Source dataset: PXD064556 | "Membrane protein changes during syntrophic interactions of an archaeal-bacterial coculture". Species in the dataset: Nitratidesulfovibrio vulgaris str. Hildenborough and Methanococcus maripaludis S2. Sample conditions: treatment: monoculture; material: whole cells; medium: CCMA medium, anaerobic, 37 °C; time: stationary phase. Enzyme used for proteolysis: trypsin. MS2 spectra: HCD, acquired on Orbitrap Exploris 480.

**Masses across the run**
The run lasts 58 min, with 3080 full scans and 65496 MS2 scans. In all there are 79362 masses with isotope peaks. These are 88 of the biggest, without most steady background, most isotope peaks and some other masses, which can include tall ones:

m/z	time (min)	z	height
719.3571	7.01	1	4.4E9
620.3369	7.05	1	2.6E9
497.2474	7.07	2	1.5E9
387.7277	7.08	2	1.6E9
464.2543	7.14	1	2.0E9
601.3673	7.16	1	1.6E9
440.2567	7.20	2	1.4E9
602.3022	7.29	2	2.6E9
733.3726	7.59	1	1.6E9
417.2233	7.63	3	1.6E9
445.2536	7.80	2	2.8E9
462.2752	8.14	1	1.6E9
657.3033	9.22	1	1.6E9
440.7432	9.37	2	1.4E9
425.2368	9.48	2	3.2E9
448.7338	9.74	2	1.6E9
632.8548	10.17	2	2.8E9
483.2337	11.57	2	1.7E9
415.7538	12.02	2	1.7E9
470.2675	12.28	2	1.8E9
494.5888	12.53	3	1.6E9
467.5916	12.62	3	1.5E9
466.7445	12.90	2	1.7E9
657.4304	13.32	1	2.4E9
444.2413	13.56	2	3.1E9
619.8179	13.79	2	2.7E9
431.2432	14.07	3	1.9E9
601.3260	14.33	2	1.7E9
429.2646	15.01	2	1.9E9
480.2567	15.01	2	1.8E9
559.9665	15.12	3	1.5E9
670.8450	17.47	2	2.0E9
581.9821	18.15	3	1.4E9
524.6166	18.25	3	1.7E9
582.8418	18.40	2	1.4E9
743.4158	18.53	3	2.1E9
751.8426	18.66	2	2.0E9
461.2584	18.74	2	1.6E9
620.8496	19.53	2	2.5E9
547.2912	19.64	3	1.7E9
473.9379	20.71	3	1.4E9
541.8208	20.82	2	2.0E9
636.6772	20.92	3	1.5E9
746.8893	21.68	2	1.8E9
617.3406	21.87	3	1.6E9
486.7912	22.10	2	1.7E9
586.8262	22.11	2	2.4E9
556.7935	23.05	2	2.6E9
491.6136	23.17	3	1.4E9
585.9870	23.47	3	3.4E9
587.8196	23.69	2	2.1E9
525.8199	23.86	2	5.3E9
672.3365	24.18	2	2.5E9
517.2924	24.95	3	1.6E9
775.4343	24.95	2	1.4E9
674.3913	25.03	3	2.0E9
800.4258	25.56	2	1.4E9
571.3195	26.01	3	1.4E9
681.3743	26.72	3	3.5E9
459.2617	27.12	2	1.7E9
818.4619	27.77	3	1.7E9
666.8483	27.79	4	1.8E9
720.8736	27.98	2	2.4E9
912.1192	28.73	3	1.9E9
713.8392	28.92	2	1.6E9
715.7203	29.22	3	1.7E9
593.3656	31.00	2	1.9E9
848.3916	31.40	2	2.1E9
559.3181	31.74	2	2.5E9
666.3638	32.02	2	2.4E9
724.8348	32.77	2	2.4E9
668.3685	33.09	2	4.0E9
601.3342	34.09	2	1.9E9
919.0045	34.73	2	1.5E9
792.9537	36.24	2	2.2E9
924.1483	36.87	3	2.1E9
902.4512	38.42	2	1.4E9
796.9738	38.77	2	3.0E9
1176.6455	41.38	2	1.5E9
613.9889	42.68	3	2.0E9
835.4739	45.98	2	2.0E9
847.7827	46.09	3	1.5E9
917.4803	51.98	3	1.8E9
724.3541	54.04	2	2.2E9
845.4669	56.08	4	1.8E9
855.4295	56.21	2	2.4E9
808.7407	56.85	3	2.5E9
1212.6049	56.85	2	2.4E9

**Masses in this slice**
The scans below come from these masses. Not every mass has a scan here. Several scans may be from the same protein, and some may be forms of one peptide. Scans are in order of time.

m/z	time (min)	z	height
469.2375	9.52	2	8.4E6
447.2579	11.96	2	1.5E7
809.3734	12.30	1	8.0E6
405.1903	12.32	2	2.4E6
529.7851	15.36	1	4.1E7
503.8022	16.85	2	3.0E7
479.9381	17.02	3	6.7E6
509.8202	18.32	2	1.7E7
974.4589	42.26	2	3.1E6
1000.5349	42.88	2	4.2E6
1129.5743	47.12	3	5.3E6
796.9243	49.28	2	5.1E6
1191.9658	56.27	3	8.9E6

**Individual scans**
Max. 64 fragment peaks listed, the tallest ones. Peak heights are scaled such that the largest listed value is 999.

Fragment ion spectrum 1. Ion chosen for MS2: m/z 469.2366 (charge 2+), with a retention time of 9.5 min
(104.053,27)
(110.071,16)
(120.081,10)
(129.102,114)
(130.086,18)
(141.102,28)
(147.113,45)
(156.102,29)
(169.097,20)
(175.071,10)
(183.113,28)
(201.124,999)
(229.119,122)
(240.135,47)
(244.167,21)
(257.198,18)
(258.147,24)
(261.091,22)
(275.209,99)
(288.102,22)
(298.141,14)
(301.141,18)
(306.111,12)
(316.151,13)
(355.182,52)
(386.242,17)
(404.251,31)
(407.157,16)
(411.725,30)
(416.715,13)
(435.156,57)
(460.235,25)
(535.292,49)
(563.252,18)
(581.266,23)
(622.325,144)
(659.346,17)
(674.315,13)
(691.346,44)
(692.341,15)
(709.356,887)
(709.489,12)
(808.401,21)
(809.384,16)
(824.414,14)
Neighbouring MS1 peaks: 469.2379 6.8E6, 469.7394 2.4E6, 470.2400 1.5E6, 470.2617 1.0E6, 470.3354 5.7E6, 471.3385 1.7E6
Peak labels:
* 147.113 = y1
* 275.209 = y2
* 404.251 = y3
* 535.292 = y4
* 622.325 = y5
* 709.356 = y6
* 355.182 = y6^2
* 411.725 = y7^2
* 229.119 = b2
* 316.151 = b3
* 129.102 = y1-H2O
* 130.086 = y1-NH3
* 257.198 = y2-H2O
* 386.242 = y3-H2O
* 691.346 = y6-H2O
* 298.141 = b3-H2O
* 201.124 = a2
* 460.235 = precursor-H2O^2
* 175.071 = SS internal
* 240.135 = EK-H2O internal
* 258.147 = EK internal
* 261.091 = ME internal
* 288.102 = SSM-H2O internal
* 306.111 = SSM internal
* 435.156 = SSME internal
* 104.053 = M immonium
Top candidate: DISSMEKK
How sure: 0.99
Other contenders: none in contention
Source protein: Global nitrogen regulator NrpR (nrpR, Q6LZL7)

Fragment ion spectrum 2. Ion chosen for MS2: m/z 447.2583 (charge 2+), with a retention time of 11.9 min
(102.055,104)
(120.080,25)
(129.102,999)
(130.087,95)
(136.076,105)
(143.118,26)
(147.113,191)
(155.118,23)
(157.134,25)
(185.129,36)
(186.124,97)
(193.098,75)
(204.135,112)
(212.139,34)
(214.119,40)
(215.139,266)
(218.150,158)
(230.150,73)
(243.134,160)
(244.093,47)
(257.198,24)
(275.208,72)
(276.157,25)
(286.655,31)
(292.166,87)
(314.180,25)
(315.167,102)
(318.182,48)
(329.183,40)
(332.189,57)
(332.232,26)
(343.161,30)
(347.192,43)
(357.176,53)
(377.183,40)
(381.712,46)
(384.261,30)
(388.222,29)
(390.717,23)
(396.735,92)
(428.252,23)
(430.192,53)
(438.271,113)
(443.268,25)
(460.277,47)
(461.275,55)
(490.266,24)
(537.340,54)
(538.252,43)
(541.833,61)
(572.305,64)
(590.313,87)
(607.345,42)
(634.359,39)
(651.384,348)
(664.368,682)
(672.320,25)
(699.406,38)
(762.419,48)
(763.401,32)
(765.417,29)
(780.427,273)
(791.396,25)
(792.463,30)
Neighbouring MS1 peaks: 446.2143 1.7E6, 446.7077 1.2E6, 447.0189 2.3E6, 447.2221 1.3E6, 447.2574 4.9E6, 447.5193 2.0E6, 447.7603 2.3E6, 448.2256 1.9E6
Peak labels:
* 147.113 = y1
* 218.150 = y2
* 347.192 = y3
* 460.277 = y4
* 607.345 = y5
* 664.368 = y6
* 792.463 = y7
* 396.735 = y7^2
* 230.150 = b2
* 129.102 = y1-H2O
* 130.087 = y1-NH3
* 329.183 = y3-H2O
* 388.222 = y7-NH3^2
* 212.139 = b2-H2O
* 318.182 = GFL internal
* 102.055 = E immonium
* 120.080 = F immonium
Top candidate: TKGFLEAK
How sure: 0.99
Other contenders: none in contention
Source protein: Global nitrogen regulator NrpR (nrpR, Q6LZL7)

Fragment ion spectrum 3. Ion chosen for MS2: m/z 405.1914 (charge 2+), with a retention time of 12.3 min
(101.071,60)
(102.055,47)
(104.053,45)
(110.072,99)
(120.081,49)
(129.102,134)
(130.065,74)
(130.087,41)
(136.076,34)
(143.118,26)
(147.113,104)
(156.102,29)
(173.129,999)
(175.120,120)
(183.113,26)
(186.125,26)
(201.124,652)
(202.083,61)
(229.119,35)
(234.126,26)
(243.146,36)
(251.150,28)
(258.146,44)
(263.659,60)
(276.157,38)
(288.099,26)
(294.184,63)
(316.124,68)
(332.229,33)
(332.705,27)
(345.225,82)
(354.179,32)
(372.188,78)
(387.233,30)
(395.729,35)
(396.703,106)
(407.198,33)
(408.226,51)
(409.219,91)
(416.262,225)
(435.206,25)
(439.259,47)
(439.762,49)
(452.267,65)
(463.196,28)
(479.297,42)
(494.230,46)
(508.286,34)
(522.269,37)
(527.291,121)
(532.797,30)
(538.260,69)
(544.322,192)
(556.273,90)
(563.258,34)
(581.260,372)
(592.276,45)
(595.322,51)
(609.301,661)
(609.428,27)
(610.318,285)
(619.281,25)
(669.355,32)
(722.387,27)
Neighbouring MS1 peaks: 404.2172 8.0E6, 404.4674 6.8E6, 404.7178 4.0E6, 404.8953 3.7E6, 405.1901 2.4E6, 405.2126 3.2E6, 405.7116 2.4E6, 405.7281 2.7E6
Compared with scan 1, the neutral mass is about 128.09 Da lighter. Recurring here: that scan's b2 and y1. Moved by the same mass: scan 1's y3 to 276.157 (y2 here), y4 to 407.198 (y3 here), y5 to 494.230 (y4 here), y6 to 581.260 (y5 here).
Peak labels:
* 147.113 = y1
* 276.157 = y2
* 407.198 = y3
* 494.230 = y4
* 581.260 = y5
* 229.119 = b2
* 129.102 = y1-H2O
* 130.087 = y1-NH3
* 258.146 = y2-H2O
* 563.258 = y5-H2O
* 201.124 = a2
* 102.055 = E immonium
* 104.053 = M immonium
Top candidate: DISSMEK
How sure: 0.90
Other contenders: none in contention
Source protein: Global nitrogen regulator NrpR (nrpR, Q6LZL7)
Likely co-fragmented peptide: NKEPSIQAAVR, charge 3, m/z 404.90; its peaks: y1 175.120, b2 243.146, y3 345.225, b3 372.188, y4 416.262, y5 544.322, b5 556.273, b6 669.355

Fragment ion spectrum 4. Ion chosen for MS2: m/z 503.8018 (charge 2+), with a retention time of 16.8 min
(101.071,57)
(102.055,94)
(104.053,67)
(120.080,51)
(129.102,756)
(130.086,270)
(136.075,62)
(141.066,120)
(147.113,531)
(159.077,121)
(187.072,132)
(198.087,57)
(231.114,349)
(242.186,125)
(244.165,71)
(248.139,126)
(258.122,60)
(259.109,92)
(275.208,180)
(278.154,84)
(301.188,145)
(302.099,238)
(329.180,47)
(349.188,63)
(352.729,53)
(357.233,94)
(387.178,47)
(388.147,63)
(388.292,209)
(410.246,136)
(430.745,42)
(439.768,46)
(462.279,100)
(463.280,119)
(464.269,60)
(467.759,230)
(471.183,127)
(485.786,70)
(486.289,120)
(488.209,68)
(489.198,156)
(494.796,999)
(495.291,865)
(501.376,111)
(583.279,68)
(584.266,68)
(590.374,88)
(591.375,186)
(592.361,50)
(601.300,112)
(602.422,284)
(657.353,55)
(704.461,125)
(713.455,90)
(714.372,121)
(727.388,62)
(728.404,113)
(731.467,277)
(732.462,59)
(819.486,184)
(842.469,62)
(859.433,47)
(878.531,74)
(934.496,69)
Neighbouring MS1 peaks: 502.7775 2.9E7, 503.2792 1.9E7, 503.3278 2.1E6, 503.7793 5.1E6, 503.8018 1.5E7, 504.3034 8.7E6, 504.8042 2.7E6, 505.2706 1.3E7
Peak labels:
* 147.113 = y1
* 275.208 = y2
* 388.292 = y3
* 501.376 = y4
* 602.422 = y5
* 731.467 = y6
* 878.531 = y7
* 439.768 = y7^2
* 430.745 = b7^2
* 129.102 = y1-H2O
* 130.086 = y1-NH3
* 713.455 = y6-H2O
* 357.233 = y6-H2O^2
* 258.122 = b2-H2O
* 259.109 = b2-NH3
* 388.147 = b3-NH3
* 488.209 = b4-H2O
* 489.198 = b4-NH3
* 601.300 = b5-H2O
* 842.469 = b7-H2O
* 101.071 = a1
* 248.139 = a2
* 494.796 = precursor-H2O^2
* 495.291 = precursor-NH3^2
* 242.186 = LK internal
* 102.055 = E immonium
* 120.080 = F immonium
Top candidate: QFETILKK
How sure: 0.99
Other contenders: none in contention
Source protein: Global nitrogen regulator NrpR (nrpR, Q6LZL7)

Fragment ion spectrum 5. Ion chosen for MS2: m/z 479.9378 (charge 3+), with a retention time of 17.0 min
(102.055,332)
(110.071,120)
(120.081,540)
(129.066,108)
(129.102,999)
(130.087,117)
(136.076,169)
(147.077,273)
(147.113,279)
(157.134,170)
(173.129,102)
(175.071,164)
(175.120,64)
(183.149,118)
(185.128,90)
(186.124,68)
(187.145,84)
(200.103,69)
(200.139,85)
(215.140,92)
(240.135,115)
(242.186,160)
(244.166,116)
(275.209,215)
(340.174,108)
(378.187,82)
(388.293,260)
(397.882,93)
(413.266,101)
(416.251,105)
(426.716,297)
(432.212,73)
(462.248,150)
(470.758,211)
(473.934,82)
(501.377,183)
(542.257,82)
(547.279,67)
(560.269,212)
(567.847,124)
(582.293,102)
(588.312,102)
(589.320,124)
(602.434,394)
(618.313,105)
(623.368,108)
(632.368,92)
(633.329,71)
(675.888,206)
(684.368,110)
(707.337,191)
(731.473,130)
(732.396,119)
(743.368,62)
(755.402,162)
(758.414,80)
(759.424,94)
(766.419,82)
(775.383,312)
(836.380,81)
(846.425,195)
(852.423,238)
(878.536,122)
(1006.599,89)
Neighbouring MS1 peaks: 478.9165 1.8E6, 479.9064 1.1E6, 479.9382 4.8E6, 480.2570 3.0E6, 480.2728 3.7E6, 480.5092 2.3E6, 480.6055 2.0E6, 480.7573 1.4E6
Against scan 4, this peptide measures about 431.20 Da heavier. Recurring here: that scan's y1, y2, y3, y4, y6 and y7.
Peak labels:
* 147.113 = y1
* 275.209 = y2
* 388.293 = y3
* 501.377 = y4
* 731.473 = y6
* 878.536 = y7
* 1006.599 = y8
* 567.847 = y9^2
* 632.368 = y10^2
* 675.888 = y11^2
* 175.071 = b2
* 432.212 = b4
* 560.269 = b5
* 707.337 = b6
* 836.380 = b7
* 129.102 = y1-H2O
* 130.087 = y1-NH3
* 623.368 = y10-H2O^2
* 542.257 = b5-H2O
* 147.077 = a2
* 473.934 = precursor-H2O^3
* 187.145 = TI-CO internal
* 215.140 = TI internal
* 242.186 = LK internal
* 102.055 = E immonium
* 120.081 = F immonium
Top candidate: SSEKQFETILKK
How sure: 0.99
Other contenders: none in contention
Source protein: Global nitrogen regulator NrpR (nrpR, Q6LZL7)
Likely co-fragmented peptide: IGRIEDATPIPHDGTTPK, charge 4, m/z 480.26; its peaks: y2 244.166, y6 618.313, b6 684.368, b7 755.402, y8 852.423

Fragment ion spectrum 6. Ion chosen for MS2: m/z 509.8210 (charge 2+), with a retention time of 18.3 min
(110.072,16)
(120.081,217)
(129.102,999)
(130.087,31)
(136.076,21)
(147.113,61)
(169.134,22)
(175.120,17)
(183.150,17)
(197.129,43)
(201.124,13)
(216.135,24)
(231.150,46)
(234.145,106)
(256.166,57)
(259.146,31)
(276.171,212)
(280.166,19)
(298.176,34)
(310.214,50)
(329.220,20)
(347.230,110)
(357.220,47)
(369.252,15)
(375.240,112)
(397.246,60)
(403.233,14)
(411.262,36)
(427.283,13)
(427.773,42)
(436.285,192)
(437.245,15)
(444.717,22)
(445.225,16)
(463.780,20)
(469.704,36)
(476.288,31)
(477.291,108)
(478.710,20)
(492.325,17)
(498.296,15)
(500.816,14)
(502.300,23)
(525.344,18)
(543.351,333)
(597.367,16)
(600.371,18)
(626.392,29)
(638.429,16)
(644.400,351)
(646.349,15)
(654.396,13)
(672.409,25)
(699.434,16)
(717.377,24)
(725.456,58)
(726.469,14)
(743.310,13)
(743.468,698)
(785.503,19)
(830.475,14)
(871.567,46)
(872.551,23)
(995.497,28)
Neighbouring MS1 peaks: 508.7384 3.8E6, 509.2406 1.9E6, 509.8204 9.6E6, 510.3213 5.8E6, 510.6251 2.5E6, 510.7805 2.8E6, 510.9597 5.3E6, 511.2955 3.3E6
Peak labels:
* 147.113 = y1
* 234.145 = y2
* 347.230 = y3
* 543.351 = y5
* 644.400 = y6
* 743.468 = y7
* 871.567 = y8
* 436.285 = y8^2
* 276.171 = b2
* 375.240 = b3
* 476.288 = b4
* 672.409 = b6
* 129.102 = y1-H2O
* 130.087 = y1-NH3
* 216.135 = y2-H2O
* 329.220 = y3-H2O
* 525.344 = y5-H2O
* 626.392 = y6-H2O
* 725.456 = y7-H2O
* 427.283 = y8-H2O^2
* 427.773 = y8-NH3^2
* 259.146 = b2-NH3
* 654.396 = b6-H2O
* 500.816 = precursor-H2O^2
* 169.134 = PV-CO internal
* 197.129 = PV internal
* 201.124 = VT internal
* 280.166 = VTP-H2O internal
* 298.176 = VTP internal
* 310.214 = PVL internal
* 397.246 = VTPV internal
* 411.262 = TPVL internal
* 120.081 = F immonium
Top candidate: FKVTPVLSK
How sure: 0.99
Other contenders: none in contention
Source protein: Global nitrogen regulator NrpR (nrpR, Q6LZL7)

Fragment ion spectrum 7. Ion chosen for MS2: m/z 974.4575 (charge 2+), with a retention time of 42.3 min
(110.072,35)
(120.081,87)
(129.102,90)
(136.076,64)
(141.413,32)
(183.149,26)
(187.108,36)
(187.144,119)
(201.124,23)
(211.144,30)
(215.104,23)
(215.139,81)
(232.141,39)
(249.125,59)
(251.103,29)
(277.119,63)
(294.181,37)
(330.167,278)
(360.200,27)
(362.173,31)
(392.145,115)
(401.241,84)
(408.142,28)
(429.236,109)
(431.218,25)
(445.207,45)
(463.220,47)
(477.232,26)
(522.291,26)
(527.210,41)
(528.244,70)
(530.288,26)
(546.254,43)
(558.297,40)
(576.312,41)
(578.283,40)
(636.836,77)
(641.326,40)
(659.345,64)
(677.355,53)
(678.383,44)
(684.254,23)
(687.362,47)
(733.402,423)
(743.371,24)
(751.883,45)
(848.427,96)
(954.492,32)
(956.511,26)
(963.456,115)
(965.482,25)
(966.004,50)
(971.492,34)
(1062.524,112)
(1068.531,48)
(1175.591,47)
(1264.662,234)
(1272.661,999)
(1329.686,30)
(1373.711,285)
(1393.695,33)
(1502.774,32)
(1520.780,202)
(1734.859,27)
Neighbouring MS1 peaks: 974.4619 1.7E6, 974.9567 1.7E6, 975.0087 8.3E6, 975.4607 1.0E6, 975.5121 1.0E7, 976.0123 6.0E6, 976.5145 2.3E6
Peak labels:
* 294.181 = y2
* 522.291 = y4
* 678.383 = y6
* 954.492 = y8
* 1068.531 = y9
* 1264.662 = y11
* 1393.695 = y12
* 277.119 = b2
* 392.145 = b3
* 684.254 = b5
* 129.102 = y1-H2O
* 249.125 = a2
* 120.081 = F immonium
* 136.076 = Y immonium
Top candidate: FEDYEPVNFEGVIDFK
How sure: 0.99
Other contenders: none in contention
Source protein: Global nitrogen regulator NrpR (nrpR, Q6LZL7)
Likely co-fragmented peptide: TIDVFTPIVDDPYLQGR, charge 2, m/z 975.01; its peaks: b2 215.139, y2 232.141, b3 330.167, y3 360.200, b4 429.236, b6 677.355, y6 733.402, y7 848.427, y8 963.456, y9 1062.524, y11 1272.661, y12 1373.711, y13 1520.780, y15 1734.859

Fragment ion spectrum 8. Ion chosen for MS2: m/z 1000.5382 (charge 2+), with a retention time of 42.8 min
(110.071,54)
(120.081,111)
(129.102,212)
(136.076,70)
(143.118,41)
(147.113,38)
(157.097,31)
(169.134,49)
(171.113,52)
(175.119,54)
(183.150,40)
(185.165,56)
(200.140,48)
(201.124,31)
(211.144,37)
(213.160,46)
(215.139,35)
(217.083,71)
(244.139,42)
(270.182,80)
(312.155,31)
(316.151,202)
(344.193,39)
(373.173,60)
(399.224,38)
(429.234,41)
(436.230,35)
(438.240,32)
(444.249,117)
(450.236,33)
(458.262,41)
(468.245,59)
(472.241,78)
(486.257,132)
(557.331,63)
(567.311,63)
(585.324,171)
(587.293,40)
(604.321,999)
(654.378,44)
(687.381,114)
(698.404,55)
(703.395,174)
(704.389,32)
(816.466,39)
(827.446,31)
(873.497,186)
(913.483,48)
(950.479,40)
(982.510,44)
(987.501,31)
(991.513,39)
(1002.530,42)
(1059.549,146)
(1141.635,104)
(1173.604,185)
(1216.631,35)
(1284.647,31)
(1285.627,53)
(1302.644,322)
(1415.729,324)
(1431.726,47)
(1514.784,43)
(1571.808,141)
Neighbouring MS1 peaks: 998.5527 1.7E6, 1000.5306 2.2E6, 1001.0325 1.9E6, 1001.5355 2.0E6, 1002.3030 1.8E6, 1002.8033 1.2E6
Peak labels:
* 175.119 = y1
* 436.230 = y3
* 604.321 = y5
* 703.395 = y6
* 816.466 = y7
* 873.497 = y8
* 1002.530 = y9
* 1059.549 = y10
* 1173.604 = y11
* 587.293 = y11^2
* 1302.644 = y12
* 1415.729 = y13
* 1514.784 = y14
* 1571.808 = y15
* 217.083 = b2
* 316.151 = b3
* 429.234 = b4
* 486.257 = b5
* 585.324 = b6
* 698.404 = b7
* 827.446 = b8
* 1284.647 = y12-H2O
* 1285.627 = y12-NH3
* 468.245 = b5-H2O
* 567.311 = b6-H2O
* 458.262 = a5
* 557.331 = a6
* 991.513 = precursor-H2O^2
* 129.102 = GV-CO internal
* 143.118 = IG-CO internal
* 157.097 = GV internal
* 171.113 = IG internal
* 185.165 = VI-CO internal
* 213.160 = VI internal
* 270.182 = VIG internal
* 399.224 = GVIE internal
* 120.081 = F immonium
Top candidate: TDVIGVIENGEGLVPANFR
How sure: 0.90
Other contenders: none in contention
Source protein: Global nitrogen regulator NrpR (nrpR, Q6LZL7)

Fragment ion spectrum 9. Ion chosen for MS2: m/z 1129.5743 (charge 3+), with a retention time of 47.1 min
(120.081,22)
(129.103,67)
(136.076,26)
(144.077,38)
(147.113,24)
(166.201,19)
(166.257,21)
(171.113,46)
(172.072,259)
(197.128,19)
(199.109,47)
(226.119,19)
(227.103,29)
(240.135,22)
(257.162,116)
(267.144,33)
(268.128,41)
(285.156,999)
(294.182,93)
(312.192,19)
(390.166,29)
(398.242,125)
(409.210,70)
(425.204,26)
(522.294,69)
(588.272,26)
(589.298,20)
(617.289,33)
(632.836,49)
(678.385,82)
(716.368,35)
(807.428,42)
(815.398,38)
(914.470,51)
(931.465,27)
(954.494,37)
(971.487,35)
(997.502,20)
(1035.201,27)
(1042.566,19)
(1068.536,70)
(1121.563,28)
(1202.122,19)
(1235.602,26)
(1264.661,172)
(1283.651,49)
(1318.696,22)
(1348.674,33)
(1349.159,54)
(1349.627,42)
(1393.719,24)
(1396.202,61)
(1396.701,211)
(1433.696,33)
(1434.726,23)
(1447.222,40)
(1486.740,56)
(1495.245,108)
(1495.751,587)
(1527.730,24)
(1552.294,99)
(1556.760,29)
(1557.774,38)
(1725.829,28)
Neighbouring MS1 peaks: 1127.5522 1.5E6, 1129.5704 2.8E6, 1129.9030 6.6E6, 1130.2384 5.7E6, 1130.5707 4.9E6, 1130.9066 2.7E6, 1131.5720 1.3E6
Compared with scan 7, the neutral mass is about 1438.80 Da heavier. The peaks in common include scan 7's y2, y4, y6, y8, y9 and y11.
Peak labels:
* 147.113 = y1
* 294.182 = y2
* 409.210 = y3
* 522.294 = y4
* 678.385 = y6
* 807.428 = y7
* 954.494 = y8
* 1068.536 = y9
* 1264.661 = y11
* 632.836 = y11^2
* 1556.760 = y13
* 1495.245 = y26^2
* 172.072 = b2
* 285.156 = b3
* 398.242 = b4
* 997.502 = b18^2
* 129.103 = y1-H2O
* 267.144 = b3-H2O
* 268.128 = b3-NH3
* 144.077 = a2
* 257.162 = a3
* 171.113 = GI internal
* 197.128 = PV internal
* 199.109 = PT internal
* 227.103 = PE internal
* 312.192 = IPT internal
* 390.166 = PEY internal
* 425.204 = PTPE internal
* 588.272 = PTPEY internal
* 120.081 = F immonium
* 136.076 = Y immonium
* 1557.774 = y13 13C
Top candidate: NGIIPTPEYGGIVKFEDYEPVNFEGVIDFK
How sure: 0.99
Other contenders: none in contention
Source protein: Global nitrogen regulator NrpR (nrpR, Q6LZL7)

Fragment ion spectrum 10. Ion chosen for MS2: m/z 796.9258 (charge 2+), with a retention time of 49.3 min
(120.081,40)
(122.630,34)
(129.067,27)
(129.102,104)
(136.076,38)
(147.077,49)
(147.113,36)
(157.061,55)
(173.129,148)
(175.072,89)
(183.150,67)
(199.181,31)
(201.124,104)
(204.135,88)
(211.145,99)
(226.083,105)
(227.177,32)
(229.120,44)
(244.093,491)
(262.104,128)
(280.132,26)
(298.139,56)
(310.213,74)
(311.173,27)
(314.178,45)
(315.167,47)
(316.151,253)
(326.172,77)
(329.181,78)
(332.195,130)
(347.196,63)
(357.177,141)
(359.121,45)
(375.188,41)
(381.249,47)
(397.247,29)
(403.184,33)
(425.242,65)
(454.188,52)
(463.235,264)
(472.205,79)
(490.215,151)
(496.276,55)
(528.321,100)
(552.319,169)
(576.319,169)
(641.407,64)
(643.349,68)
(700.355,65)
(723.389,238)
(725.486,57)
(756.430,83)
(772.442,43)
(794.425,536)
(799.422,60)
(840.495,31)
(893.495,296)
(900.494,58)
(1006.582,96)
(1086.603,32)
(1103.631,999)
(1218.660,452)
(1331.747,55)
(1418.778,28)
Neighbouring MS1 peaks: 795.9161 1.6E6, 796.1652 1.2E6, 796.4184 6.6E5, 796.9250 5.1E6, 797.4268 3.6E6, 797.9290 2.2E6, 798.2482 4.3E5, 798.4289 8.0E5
Peak labels:
* 147.113 = y1
* 204.135 = y2
* 332.195 = y3
* 463.235 = y4
* 576.319 = y5
* 723.389 = y6
* 794.425 = y7
* 893.495 = y8
* 1006.582 = y9
* 1103.631 = y10
* 552.319 = y10^2
* 1218.660 = y11
* 1331.747 = y12
* 1418.778 = y13
* 175.072 = b2
* 262.104 = b3
* 375.188 = b4
* 490.215 = b5
* 700.355 = b7
* 799.422 = b8
* 129.102 = y1-H2O
* 315.167 = y3-NH3
* 1086.603 = y10-NH3
* 157.061 = b2-H2O
* 244.093 = b3-H2O
* 357.177 = b4-H2O
* 472.205 = b5-H2O
* 147.077 = a2
* 347.196 = a4
* 173.129 = SI-CO internal
* 183.150 = PL-CO internal
* 201.124 = SI internal
* 211.145 = PL internal
* 229.120 = ID internal
* 298.139 = SID-H2O internal
* 310.213 = PLV internal
* 316.151 = SID internal
* 326.172 = IDP internal
* 381.249 = PLVA internal
* 403.184 = SSID internal
* 425.242 = DPLV internal
* 528.321 = PLVAF internal
* 641.407 = PLVAFI internal
* 120.081 = F immonium
Top candidate: SSSIDPLVAFIMQGK
How sure: 0.99
Other contenders: none in contention
Source protein: Global nitrogen regulator NrpR (nrpR, Q6LZL7)

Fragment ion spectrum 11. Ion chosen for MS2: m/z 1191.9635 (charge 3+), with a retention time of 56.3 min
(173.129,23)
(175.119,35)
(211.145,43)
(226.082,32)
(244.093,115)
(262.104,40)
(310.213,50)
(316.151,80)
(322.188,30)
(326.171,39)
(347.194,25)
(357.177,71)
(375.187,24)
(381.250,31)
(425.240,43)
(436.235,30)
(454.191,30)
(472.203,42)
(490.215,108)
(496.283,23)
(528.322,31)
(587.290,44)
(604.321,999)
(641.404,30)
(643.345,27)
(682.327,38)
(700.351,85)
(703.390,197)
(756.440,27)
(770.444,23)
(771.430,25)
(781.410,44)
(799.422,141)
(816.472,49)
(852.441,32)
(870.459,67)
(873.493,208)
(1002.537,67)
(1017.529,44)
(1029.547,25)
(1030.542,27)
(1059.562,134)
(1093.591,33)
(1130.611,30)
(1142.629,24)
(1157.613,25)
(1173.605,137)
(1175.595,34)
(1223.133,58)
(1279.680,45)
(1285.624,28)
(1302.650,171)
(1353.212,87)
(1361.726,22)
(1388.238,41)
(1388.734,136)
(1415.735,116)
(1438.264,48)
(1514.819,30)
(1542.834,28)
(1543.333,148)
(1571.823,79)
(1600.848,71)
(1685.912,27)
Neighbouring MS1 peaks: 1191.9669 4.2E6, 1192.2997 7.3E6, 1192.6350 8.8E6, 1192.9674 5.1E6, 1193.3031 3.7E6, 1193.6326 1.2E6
Compared with scan 8, the neutral mass is about 1573.81 Da heavier. The peaks in common include scan 8's y7, y8, y9, y10, y11, y12, y13 and y15.
Peak labels:
* 175.119 = y1
* 322.188 = y2
* 436.235 = y3
* 604.321 = y5
* 703.390 = y6
* 816.472 = y7
* 873.493 = y8
* 1002.537 = y9
* 1059.562 = y10
* 1173.605 = y11
* 1302.650 = y12
* 1415.735 = y13
* 1571.823 = y15
* 1388.238 = y26^2
* 1542.834 = y29^2
* 262.104 = b3
* 375.187 = b4
* 490.215 = b5
* 700.351 = b7
* 799.422 = b8
* 870.459 = b9
* 1017.529 = b10
* 1130.611 = b11
* 1030.542 = b20^2
* 587.290 = y5-NH3
* 1285.624 = y12-NH3
* 244.093 = b3-H2O
* 357.177 = b4-H2O
* 472.203 = b5-H2O
* 781.410 = b8-H2O
* 852.441 = b9-H2O
* 347.194 = a4
* 771.430 = a8
* 211.145 = PL internal
* 310.213 = PLV internal
* 316.151 = SID internal
* 326.171 = IDP internal
* 381.250 = PLVA internal
* 425.240 = DPLV internal
* 528.322 = PLVAF internal
* 641.404 = PLVAFI internal
Top candidate: SSSIDPLVAFIMQGKTDVIGVIENGEGLVPANFR
How sure: 0.99
Other contenders: none in contention
Source protein: Global nitrogen regulator NrpR (nrpR, Q6LZL7)

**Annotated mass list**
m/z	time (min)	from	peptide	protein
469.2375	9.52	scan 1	DISSMEKK	nrpR
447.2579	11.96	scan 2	TKGFLEAK	nrpR
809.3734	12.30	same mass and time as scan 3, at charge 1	DISSMEK	nrpR
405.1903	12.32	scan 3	DISSMEK	nrpR
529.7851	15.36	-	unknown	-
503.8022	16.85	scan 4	QFETILKK	nrpR
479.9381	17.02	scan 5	SSEKQFETILKK	nrpR
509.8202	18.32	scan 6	FKVTPVLSK	nrpR
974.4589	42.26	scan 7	FEDYEPVNFEGVIDFK	nrpR
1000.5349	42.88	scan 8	TDVIGVIENGEGLVPANFR	nrpR
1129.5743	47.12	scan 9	NGIIPTPEYGGIVKFEDYEPVNFEGVIDFK	nrpR
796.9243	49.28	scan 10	SSSIDPLVAFIMQGK	nrpR
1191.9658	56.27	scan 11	SSSIDPLVAFIMQGKTDVIGVIENGEGLVPANFR	nrpR

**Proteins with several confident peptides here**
- Scans 1, 2, 3, 4, 5, 6, 7, 8, 9, 10 and 11: 11 peptides of Global nitrogen regulator NrpR (nrpR, Q6LZL7). These scans cover residues 159-222, 227-238, 293-308 and 314-322 of its 536 residues.